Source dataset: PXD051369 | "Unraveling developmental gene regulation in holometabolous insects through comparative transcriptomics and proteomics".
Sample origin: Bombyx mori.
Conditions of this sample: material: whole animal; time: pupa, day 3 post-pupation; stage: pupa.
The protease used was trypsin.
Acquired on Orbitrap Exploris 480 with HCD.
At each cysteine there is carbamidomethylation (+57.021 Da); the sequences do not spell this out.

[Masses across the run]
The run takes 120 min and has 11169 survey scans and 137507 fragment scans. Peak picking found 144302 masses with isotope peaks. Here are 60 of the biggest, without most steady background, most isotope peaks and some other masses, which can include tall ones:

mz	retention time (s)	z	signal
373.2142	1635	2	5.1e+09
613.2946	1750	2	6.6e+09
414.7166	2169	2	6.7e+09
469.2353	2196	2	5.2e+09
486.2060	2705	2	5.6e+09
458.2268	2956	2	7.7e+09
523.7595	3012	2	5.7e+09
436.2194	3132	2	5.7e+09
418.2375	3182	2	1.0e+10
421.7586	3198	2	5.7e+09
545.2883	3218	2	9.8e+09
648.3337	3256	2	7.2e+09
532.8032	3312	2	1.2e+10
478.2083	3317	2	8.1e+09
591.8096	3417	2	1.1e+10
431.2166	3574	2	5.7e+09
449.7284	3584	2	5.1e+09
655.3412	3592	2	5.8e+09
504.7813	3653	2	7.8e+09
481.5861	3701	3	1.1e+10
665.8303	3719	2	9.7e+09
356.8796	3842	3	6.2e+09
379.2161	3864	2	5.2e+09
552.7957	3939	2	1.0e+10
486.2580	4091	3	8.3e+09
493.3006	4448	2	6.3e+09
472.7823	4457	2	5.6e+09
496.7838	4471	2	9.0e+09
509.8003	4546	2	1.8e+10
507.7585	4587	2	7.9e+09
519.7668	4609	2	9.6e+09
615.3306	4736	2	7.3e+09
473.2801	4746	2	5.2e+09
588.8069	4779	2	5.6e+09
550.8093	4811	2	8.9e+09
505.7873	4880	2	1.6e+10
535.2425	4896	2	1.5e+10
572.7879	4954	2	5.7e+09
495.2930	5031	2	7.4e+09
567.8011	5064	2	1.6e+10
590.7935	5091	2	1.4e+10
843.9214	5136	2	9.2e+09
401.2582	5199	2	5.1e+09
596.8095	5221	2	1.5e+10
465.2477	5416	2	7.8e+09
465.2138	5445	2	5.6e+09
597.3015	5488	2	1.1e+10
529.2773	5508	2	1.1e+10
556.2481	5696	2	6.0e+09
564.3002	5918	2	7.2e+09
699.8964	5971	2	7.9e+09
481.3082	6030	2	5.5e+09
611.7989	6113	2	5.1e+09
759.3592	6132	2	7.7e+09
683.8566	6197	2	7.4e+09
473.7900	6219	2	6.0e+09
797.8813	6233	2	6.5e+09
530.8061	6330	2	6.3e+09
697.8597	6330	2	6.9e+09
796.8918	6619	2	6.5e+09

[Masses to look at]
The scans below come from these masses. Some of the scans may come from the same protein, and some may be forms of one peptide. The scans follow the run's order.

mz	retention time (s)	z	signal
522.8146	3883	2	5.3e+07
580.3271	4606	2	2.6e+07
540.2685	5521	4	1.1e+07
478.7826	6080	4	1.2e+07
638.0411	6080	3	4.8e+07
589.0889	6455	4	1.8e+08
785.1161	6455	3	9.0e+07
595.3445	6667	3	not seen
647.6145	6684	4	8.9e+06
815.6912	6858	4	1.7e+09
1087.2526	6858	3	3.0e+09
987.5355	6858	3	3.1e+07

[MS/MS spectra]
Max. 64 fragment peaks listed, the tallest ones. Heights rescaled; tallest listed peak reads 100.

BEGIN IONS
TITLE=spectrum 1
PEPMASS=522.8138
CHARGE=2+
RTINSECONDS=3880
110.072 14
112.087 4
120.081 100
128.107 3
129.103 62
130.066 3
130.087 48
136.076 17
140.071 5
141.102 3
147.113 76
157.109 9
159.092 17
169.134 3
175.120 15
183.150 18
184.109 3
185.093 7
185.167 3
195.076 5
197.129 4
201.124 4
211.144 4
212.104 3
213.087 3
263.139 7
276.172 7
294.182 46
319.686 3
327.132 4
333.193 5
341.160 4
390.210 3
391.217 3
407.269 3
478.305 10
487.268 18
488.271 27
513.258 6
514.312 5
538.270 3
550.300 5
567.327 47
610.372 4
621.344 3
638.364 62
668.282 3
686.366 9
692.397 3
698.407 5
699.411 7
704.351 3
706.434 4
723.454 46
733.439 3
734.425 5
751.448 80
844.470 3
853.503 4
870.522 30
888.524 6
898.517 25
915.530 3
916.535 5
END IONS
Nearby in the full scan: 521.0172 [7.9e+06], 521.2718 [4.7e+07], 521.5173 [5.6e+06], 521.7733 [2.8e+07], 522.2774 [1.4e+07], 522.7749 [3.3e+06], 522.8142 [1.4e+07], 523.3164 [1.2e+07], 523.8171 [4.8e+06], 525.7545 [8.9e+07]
Rank 1: RPVVDALFK
Assignment confidence: confident, 99%
Close rivals: none
Source protein: Arylphorin (733005, Q1HPP4)
Peaks accounted for:
immonium R-NH3 112.087
immonium F 120.081
y1-H2O+ 129.103
y1-NH3+ 130.087
y1+ 147.113
internal PV-CO 169.134
internal PV 197.129
y2-H2O+ 276.172
y2+ 294.182
b6++ 319.686
y3+ 407.269
y4+ 478.305
b5-NH3+ 550.300
b5+ 567.327
a6+ 610.372
b6+ 638.364
y6+ 692.397
a7+ 723.454
b7-H2O+ 733.439
b7-NH3+ 734.425
b7+ 751.448
a8+ 870.522
y8+ 888.524
b8+ 898.517

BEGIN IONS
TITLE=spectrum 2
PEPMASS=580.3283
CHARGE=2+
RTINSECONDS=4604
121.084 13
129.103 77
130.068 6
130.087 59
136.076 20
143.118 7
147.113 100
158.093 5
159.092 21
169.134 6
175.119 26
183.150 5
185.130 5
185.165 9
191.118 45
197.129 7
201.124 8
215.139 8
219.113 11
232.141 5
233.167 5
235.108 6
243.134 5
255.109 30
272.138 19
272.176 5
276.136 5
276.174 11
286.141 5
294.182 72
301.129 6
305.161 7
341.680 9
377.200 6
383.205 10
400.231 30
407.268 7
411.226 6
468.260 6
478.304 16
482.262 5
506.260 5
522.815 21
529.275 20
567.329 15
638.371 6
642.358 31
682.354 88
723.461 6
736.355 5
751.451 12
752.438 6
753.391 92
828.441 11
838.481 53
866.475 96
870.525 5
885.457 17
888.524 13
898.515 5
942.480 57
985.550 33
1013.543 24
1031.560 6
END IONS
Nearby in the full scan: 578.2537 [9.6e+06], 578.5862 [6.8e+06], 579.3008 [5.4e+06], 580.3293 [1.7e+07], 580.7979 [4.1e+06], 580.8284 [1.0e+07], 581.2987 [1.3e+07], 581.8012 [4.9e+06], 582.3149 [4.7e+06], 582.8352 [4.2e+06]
Against scan 1, the neutral mass is about 115.03 Da heavier. The peaks in common include that scan's y1+, y2+, y3+, y4+ and y8+. Moved by the same mass, divided by the ion's charge: that scan's b5+ to 682.354 (b6+ here), b6+ to 753.391 (b7+ here), b6++ to 377.200 (b7++ here), b7+ to 866.475 (b8+ here), b8+ to 1013.543 (b9+ here).
Rank 1: DRPVVDALFK
Assignment confidence: confident, 99%
Close rivals: none
Source protein: Arylphorin (733005, Q1HPP4)
Peaks accounted for:
y1-H2O+ 129.103
y1-NH3+ 130.087
y1+ 147.113
internal PV-CO 169.134
internal AL 185.130
internal PV 197.129
b2-NH3+ 255.109
b2+ 272.138
y2-H2O+ 276.174
internal VDA 286.141
y2+ 294.182
b6++ 341.680
b7++ 377.200
y3+ 407.268
internal PVVD 411.226
b4+ 468.260
y4+ 478.304
internal PVVDA 482.262
y9++ 522.815
b5+ 567.329
b6+ 682.354
b7+ 753.391
a8+ 838.481
b8+ 866.475
y8+ 888.524
a9+ 985.550
b9+ 1013.543

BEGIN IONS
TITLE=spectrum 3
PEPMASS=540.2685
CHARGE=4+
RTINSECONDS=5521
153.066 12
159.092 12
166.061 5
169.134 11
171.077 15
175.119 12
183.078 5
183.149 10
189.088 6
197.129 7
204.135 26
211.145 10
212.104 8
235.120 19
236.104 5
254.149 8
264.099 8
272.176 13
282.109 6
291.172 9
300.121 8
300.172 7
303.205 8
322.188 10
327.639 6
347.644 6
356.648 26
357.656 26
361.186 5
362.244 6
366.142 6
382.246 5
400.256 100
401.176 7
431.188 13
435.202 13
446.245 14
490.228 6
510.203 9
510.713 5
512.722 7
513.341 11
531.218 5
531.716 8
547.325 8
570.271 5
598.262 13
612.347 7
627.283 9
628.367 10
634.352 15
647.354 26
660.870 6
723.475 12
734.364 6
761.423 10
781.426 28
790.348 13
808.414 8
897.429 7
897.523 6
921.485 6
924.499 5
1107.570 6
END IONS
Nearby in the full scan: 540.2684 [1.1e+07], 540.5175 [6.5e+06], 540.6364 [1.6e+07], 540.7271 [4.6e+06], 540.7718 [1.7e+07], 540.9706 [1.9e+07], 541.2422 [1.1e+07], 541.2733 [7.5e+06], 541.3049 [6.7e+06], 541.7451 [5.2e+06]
Rank 1: VPNMYFKDIFIYHEGER
Assignment confidence: probable, 90%
Close rivals: none
Source protein: Arylphorin (733005, Q1HPP4)
Peaks accounted for:
a2+ 169.134
y1+ 175.119
b2+ 197.129
y3+ 361.186
y4+ 490.228
y5+ 627.283
y6+ 790.348
Probable second peptide in the scan: IWPHAEYPLIPVGK [z=3] - y2+ 204.135, b2+ 300.172, y3+ 303.205, y4+ 400.256, y5+ 513.341, y7+ 723.475, b6+ 734.364, b7+ 897.429, b9+ 1107.570

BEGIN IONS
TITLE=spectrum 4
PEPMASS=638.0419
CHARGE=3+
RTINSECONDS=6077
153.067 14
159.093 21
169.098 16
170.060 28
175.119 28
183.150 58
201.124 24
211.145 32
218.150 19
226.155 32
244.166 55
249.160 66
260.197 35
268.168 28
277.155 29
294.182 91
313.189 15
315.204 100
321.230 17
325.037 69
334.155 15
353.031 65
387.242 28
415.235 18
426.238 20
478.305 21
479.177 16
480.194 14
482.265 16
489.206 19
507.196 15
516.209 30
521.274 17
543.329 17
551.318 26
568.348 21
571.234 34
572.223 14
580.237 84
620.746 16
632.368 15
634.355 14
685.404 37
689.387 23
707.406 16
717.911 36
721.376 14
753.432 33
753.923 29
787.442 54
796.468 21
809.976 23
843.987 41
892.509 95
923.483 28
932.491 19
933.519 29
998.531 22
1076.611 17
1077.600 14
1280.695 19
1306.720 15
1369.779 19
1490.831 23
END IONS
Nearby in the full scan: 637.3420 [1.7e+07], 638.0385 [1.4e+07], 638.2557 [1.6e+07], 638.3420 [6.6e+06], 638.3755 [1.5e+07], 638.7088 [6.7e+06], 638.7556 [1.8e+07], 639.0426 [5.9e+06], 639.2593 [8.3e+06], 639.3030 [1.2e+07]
Compared with scan 2, this peptide measures about 752.46 Da heavier. Recurring here: that scan's y2+ and y4+. Shifted by that mass, divided by the ion's charge: that scan's b6++ to 717.911 (b13++ here), b7++ to 753.432 (b14++ here).
Rank 1: KPLGFPLDRPVVDALFK
Assignment confidence: probable, 90%
Close rivals: none
Source protein: Arylphorin (733005, Q1HPP4)
Peaks accounted for:
b2+ 226.155
internal PLG 268.168
y2-NH3+ 277.155
y2+ 294.182
b3-H2O+ 321.230
internal PLGF 415.235
b8-NH3++ 426.238
y4+ 478.305
internal PVVDA 482.265
b5+ 543.329
precursor-NH3+++ 632.368
y12++ 685.404
b13++ 717.911
b14++ 753.432
y14++ 787.442
b15++ 809.976
y15++ 843.987
y16++ 892.509
y12+ 1369.779

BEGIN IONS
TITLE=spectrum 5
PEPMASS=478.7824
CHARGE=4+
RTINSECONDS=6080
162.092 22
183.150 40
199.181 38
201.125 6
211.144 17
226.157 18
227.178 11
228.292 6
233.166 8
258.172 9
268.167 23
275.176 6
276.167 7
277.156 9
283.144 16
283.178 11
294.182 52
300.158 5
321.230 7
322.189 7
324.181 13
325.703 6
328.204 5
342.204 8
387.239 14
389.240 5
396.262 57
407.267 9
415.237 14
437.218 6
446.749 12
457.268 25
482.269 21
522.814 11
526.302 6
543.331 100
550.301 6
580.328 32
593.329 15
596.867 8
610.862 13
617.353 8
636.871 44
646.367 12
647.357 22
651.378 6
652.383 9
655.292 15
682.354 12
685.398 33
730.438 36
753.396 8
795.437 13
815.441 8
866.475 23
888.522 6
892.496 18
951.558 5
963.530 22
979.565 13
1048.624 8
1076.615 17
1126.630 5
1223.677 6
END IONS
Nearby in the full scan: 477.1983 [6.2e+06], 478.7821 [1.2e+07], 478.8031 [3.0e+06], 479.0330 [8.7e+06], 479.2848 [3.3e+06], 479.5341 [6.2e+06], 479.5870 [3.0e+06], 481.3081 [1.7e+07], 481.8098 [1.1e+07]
Same neutral mass as scan 4, at another charge and at about the same time. Recurring here: that scan's b2+, b5+, y2+ and y12++.
Rank 1: KPLGFPLDRPVVDALFK
Assignment confidence: confident, 99%
Close rivals: none
Source protein: Arylphorin (733005, Q1HPP4)
Peaks accounted for:
internal PL-CO 183.150
internal PL 211.144
b2+ 226.157
internal PLG 268.167
y2-NH3+ 277.156
y2+ 294.182
internal DAL 300.158
b3-H2O+ 321.230
b9+++ 342.204
b4+ 396.262
y3+ 407.267
internal PLGF 415.237
y12+++ 457.268
y9++ 522.814
b5-NH3+ 526.302
b5+ 543.331
y10++ 580.328
y5+ 593.329
b11++ 610.862
y11++ 636.871
y12++ 685.398
y8+ 888.522

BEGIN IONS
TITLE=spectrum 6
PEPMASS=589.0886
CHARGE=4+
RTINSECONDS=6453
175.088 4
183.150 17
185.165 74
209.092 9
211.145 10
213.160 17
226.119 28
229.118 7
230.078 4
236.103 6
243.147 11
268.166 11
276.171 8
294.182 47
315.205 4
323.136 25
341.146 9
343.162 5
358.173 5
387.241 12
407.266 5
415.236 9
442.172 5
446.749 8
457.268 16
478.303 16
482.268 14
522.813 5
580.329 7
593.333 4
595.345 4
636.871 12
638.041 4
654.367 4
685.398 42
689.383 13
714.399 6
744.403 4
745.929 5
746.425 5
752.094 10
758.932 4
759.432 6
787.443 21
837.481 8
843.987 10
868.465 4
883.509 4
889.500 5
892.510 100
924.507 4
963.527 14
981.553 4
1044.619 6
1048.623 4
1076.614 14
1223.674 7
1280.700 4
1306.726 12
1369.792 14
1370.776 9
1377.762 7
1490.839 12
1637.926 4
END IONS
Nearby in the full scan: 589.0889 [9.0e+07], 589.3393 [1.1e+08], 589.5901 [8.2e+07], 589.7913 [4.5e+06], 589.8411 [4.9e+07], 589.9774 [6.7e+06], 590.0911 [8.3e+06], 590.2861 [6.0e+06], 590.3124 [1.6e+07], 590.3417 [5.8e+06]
Relative to scan 4, the neutral mass is about 441.22 Da heavier. Recurring here: that scan's y2+, y4+, y12+, y12++, y14++, y15++ and y16++.
Rank 1: VLDNKPLGFPLDRPVVDALFK
Assignment confidence: confident, 99%
Close rivals: none
Source protein: Arylphorin (733005, Q1HPP4)
Peaks accounted for:
internal PL-CO 183.150
a2+ 185.165
internal PL 211.145
b2+ 213.160
internal LD 229.118
internal DN 230.078
internal NK 243.147
internal PLG 268.166
y2-H2O+ 276.171
y2+ 294.182
internal LDN 343.162
internal DNK 358.173
y3+ 407.266
internal PLGF 415.236
y12+++ 457.268
y4+ 478.303
y9++ 522.813
y10++ 580.329
y5+ 593.333
y16+++ 595.345
y11++ 636.871
y17+++ 638.041
y12++ 685.398
y19+++ 714.399
y20+++ 752.094
y13++ 758.932
y13++ 13C 759.432
y14++ 787.443
b8+ 837.481
y15++ 843.987
y16-H2O++ 883.509
y16++ 892.510
y9+ 1044.619
y12+ 1369.792

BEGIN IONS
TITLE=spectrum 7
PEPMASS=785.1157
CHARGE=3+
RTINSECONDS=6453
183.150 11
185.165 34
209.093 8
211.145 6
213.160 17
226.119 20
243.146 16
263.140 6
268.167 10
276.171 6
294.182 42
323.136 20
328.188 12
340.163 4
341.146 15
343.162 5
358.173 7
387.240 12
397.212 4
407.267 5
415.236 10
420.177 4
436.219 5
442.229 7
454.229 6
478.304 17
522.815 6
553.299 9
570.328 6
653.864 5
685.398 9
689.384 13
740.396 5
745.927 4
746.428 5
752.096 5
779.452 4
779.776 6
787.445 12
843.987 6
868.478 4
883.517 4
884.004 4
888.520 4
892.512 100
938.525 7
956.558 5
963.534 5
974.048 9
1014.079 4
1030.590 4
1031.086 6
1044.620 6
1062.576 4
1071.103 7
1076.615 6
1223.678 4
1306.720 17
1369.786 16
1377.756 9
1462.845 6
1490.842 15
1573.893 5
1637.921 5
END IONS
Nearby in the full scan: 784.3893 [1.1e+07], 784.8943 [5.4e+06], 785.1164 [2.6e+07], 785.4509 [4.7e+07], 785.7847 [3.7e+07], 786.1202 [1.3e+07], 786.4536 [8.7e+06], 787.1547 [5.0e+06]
The same neutral mass as scan 6, at another charge and at about the same time. Recurring here: scan 6's y9+, y9++, y12+, y12++, y14++, y15++, y16++ and y20+++.
Rank 1: VLDNKPLGFPLDRPVVDALFK
Assignment confidence: confident, 99%
Close rivals: none
Source protein: Arylphorin (733005, Q1HPP4)
Peaks accounted for:
internal PL-CO 183.150
a2+ 185.165
internal PL 211.145
b2+ 213.160
internal NK 243.146
internal PLG 268.167
y2-H2O+ 276.171
y2+ 294.182
b3+ 328.188
internal LDN 343.162
internal DNK 358.173
y3+ 407.267
internal PLGF 415.236
b4+ 442.229
y4+ 478.304
y9++ 522.815
b5-NH3+ 553.299
b5+ 570.328
y12++ 685.398
y20+++ 752.096
y14++ 787.445
y15++ 843.987
y16-H2O++ 883.517
y16-NH3++ 884.004
y8+ 888.520
y16++ 892.512
b17++ 938.525
y17++ 956.558
b18++ 974.048
b19++ 1030.590
b19++ 13C 1031.086
y9+ 1044.620
y19-NH3++ 1062.576
y19++ 1071.103
y12+ 1369.786
y14+ 1573.893

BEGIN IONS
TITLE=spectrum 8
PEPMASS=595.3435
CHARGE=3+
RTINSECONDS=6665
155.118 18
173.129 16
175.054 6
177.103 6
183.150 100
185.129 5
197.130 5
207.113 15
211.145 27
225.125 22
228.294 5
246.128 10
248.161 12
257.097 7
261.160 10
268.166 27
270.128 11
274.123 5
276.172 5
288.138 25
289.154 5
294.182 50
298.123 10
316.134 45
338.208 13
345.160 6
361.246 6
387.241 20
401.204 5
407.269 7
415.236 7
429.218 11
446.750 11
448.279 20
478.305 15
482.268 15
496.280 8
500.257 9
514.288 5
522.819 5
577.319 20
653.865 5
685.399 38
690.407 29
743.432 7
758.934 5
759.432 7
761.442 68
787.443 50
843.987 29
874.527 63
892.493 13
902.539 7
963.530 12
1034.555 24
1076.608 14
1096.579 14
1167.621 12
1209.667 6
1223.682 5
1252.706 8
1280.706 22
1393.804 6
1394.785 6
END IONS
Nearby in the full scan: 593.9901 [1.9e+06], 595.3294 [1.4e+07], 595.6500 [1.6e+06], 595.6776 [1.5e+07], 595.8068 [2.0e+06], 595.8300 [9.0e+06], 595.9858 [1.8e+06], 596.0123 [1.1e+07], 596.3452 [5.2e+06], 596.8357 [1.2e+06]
Against scan 5, the neutral mass is about 128.09 Da lighter. Recurring here: that scan's y2+, y3+, y9++ and y12++. Shifted by that mass: that scan's b4+ to 268.166 (b3+ here), b5+ to 415.236 (b4+ here).
Rank 1: PLGFPLDRPVVDALFK
Assignment confidence: confident, 99%
Close rivals: none
Source protein: Arylphorin (733005, Q1HPP4)
Peaks accounted for:
a2+ 183.150
b2+ 211.145
b3+ 268.166
y2-H2O+ 276.172
y2+ 294.182
a4+ 387.241
y3+ 407.269
b4+ 415.236
y4+ 478.305
y9++ 522.819
b12++ 653.865
y12++ 685.399
y13++ 758.934
y13++ 13C 759.432
y14++ 787.443
y15++ 843.987

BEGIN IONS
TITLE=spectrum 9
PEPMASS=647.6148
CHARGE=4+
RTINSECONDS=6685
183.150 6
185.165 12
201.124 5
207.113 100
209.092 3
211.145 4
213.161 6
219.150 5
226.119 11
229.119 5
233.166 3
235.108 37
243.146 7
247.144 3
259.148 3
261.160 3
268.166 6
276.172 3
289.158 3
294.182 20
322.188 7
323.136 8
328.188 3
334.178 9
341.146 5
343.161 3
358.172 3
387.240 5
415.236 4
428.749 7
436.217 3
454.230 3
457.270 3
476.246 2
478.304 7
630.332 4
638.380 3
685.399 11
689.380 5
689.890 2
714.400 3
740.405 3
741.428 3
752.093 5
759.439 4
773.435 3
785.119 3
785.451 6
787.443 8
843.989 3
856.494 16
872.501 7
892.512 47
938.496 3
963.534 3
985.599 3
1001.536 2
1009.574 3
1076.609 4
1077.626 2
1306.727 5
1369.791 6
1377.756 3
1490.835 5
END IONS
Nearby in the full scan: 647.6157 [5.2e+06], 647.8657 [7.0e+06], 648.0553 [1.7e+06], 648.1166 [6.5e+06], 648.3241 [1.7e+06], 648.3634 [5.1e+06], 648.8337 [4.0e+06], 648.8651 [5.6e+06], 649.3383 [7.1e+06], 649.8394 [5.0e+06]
Relative to scan 6, this peptide measures about 234.10 Da heavier. The peaks in common include scan 6's y12+, y12++, y12+++, y14++, y15++, y16++, y19+++ and y20+++.
Rank 1: SFVLDNKPLGFPLDRPVVDALFK
Assignment confidence: probable, 90%
Close rivals: none
Source protein: Arylphorin (733005, Q1HPP4)
Peaks accounted for:
internal PL-CO 183.150
internal VL-CO 185.165
internal LD-CO 201.124
a2+ 207.113
internal PL 211.145
internal VL 213.161
internal FV-CO 219.150
internal LD 229.119
internal LF-CO 233.166
b2+ 235.108
internal NK 243.146
internal FV 247.144
internal LF 261.160
internal PLG 268.166
y2-H2O+ 276.172
y2+ 294.182
internal VLD 328.188
b3+ 334.178
internal LDN 343.161
internal DNK 358.172
internal PLGF 415.236
y12+++ 457.270
y4+ 478.304
y12++ 685.399
y19+++ 714.400
y20+++ 752.093
y21+++ 785.119
y21+++ 13C 785.451
y14++ 787.443
y15++ 843.989
y16++ 892.512
y12+ 1369.791

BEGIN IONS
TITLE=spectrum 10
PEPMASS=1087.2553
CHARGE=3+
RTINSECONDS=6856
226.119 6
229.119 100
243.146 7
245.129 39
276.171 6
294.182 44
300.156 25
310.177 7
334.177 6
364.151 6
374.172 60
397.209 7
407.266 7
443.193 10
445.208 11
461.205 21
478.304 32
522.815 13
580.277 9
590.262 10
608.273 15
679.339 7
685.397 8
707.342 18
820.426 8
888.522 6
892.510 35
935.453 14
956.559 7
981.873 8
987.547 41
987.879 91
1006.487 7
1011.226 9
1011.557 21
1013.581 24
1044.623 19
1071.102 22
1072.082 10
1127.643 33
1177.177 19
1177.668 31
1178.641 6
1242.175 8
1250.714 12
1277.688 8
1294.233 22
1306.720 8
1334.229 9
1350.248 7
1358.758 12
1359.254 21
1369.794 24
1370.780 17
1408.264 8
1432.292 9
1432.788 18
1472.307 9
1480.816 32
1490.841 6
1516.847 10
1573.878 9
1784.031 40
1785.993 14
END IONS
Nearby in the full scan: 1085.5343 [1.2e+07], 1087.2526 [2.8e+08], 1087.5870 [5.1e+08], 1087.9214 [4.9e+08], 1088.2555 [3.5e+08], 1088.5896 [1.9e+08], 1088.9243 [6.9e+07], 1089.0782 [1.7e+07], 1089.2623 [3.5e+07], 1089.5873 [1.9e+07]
Relative to scan 9, this peptide measures about 672.31 Da heavier. Recurring here: scan 9's y2+, y4+, y12+, y12++ and y16++. Moved by the same mass: scan 9's b3+ to 1006.487 (b9+ here).
Rank 1: DLAPFESFVLDNKPLGFPLDRPVVDALFK
Assignment confidence: confident, 99%
Close rivals: none
Source protein: Arylphorin (733005, Q1HPP4)
Peaks accounted for:
b2+ 229.119
internal NK 243.146
internal PF 245.129
y2-H2O+ 276.171
y2+ 294.182
b3+ 300.156
internal SFV 334.177
internal FES 364.151
internal PFE 374.172
b4+ 397.209
y3+ 407.266
internal APFE 445.208
internal PFES 461.205
y4+ 478.304
y9++ 522.815
internal PFESF 608.273
y12++ 685.397
internal PFESFV 707.342
y8+ 888.522
y16++ 892.510
y17++ 956.559
b9+ 1006.487
y18++ 1013.581
y9+ 1044.623
y19++ 1071.102
y20++ 1127.643
y21++ 1177.177
y22++ 1250.714
y23++ 1294.233
y12+ 1369.794
y26++ 1480.816
y13+ 1516.847
y14+ 1573.878
y16+ 1784.031

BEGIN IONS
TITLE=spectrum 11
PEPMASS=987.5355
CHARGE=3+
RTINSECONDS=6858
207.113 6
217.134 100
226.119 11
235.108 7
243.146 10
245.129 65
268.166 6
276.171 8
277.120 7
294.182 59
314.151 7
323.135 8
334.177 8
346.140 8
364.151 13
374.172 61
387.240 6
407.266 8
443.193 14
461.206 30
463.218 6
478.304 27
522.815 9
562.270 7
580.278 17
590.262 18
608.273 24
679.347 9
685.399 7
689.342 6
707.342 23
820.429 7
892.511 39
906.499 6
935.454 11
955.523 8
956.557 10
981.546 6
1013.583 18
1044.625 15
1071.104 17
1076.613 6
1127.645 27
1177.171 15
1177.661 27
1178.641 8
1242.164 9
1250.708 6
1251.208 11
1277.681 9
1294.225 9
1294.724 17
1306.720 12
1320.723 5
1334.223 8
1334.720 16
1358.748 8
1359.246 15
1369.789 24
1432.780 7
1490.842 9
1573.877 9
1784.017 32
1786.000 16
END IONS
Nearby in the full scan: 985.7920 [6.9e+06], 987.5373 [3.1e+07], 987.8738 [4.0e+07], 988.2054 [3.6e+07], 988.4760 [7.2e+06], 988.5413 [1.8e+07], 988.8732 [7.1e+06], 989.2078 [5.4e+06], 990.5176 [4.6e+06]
Against scan 10, this peptide measures about 299.16 Da lighter. The peaks in common include that scan's y16++, y17++, y18++, y19++, y20++, y21++, y22++ and y23++. Moved by the same mass: scan 10's b9+ to 707.342 (b6+ here).
Rank 1: PFESFVLDNKPLGFPLDRPVVDALFK
Assignment confidence: confident, 99%
Close rivals: none
Source protein: Arylphorin (733005, Q1HPP4)
Peaks accounted for:
internal SF-CO 207.113
a2+ 217.134
internal SF 235.108
internal NK 243.146
b2+ 245.129
internal PLG 268.166
y2-H2O+ 276.171
internal FE 277.120
y2+ 294.182
internal SFV 334.177
internal FES-H2O 346.140
internal FES 364.151
b3+ 374.172
y3+ 407.266
b4-H2O+ 443.193
b4+ 461.206
internal ESFV 463.218
y4+ 478.304
y9++ 522.815
a5+ 580.278
b5-H2O+ 590.262
b5+ 608.273
a6+ 679.347
y12++ 685.399
b6+ 707.342
b7+ 820.429
y16++ 892.511
b8+ 935.454
y17++ 956.557
precursor-H2O+++ 981.546
y18++ 1013.583
y9+ 1044.625
y19++ 1071.104
y20++ 1127.645
y21++ 1177.171
b22++ 1242.164
y22++ 1250.708
y22++ 13C 1251.208
b23++ 1277.681
y23++ 1294.225
y23++ 13C 1294.724
b24++ 1334.223
b24++ 13C 1334.720
y24++ 1358.748
y24++ 13C 1359.246
y12+ 1369.789
y14+ 1573.877
y16+ 1784.017

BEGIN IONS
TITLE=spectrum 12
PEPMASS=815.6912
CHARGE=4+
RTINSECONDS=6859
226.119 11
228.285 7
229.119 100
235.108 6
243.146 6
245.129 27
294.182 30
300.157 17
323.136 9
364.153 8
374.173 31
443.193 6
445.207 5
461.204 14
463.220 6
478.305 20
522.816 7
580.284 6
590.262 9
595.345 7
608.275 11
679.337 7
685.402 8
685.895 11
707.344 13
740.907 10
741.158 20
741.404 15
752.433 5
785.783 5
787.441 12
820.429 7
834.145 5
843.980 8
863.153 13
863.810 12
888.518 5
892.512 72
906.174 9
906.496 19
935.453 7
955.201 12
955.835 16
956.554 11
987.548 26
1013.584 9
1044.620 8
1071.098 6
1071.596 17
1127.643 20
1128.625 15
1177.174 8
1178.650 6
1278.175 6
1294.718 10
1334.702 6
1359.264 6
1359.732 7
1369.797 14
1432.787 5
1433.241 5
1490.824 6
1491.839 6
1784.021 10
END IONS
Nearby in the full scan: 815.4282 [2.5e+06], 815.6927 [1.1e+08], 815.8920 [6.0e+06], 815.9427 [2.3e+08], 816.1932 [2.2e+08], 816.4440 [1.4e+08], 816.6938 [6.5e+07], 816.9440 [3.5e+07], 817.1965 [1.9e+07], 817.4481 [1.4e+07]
The same neutral mass as scan 10, in a different charge state and at about the same time. The peaks in common include scan 10's y12++, y16+, y16++, y17++, y18++, y19++, y20++ and y21++.
Rank 1: DLAPFESFVLDNKPLGFPLDRPVVDALFK
Assignment confidence: confident, 99%
Close rivals: none
Source protein: Arylphorin (733005, Q1HPP4)
Peaks accounted for:
b2+ 229.119
internal SF 235.108
internal NK 243.146
internal PF 245.129
y2+ 294.182
b3+ 300.157
internal FES 364.153
internal PFE 374.173
internal APFE 445.207
internal PFES 461.204
internal ESFV 463.220
y4+ 478.305
y9++ 522.816
y16+++ 595.345
internal PFESF 608.275
y12++ 685.402
internal PFESFV 707.344
y26++++ 740.907
y26++++ 13C 741.158
y26++++ 13C2 741.404
y14++ 787.441
y22+++ 834.145
y15++ 843.980
y23+++ 863.153
y8+ 888.518
y16++ 892.512
y24+++ 906.174
y25+++ 955.201
y17++ 956.554
y26+++ 987.548
y18++ 1013.584
y9+ 1044.620
y19++ 1071.098
y20++ 1127.643
y21++ 1177.174
y12+ 1369.797
y16+ 1784.021

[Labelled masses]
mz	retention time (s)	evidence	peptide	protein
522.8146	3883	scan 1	RPVVDALFK	Arylphorin (Q1HPP4)
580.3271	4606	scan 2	DRPVVDALFK	Arylphorin (Q1HPP4)
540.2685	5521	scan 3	VPNMYFKDIFIYHEGER	Arylphorin (Q1HPP4)
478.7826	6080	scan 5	KPLGFPLDRPVVDALFK	Arylphorin (Q1HPP4)
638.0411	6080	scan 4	KPLGFPLDRPVVDALFK	Arylphorin (Q1HPP4)
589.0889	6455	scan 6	VLDNKPLGFPLDRPVVDALFK	Arylphorin (Q1HPP4)
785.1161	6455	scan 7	VLDNKPLGFPLDRPVVDALFK	Arylphorin (Q1HPP4)
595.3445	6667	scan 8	PLGFPLDRPVVDALFK	Arylphorin (Q1HPP4)
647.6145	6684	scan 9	SFVLDNKPLGFPLDRPVVDALFK	Arylphorin (Q1HPP4)
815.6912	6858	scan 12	DLAPFESFVLDNKPLGFPLDRPVVDALFK	Arylphorin (Q1HPP4)
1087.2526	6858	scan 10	DLAPFESFVLDNKPLGFPLDRPVVDALFK	Arylphorin (Q1HPP4)
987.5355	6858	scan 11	PFESFVLDNKPLGFPLDRPVVDALFK	Arylphorin (Q1HPP4)

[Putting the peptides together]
- Scans 1, 2, 3, 4, 5, 6, 7, 8, 9, 10, 11 and 12: 9 peptides of Arylphorin (733005, Q1HPP4). These scans cover residues 638-683 of its 703 residues.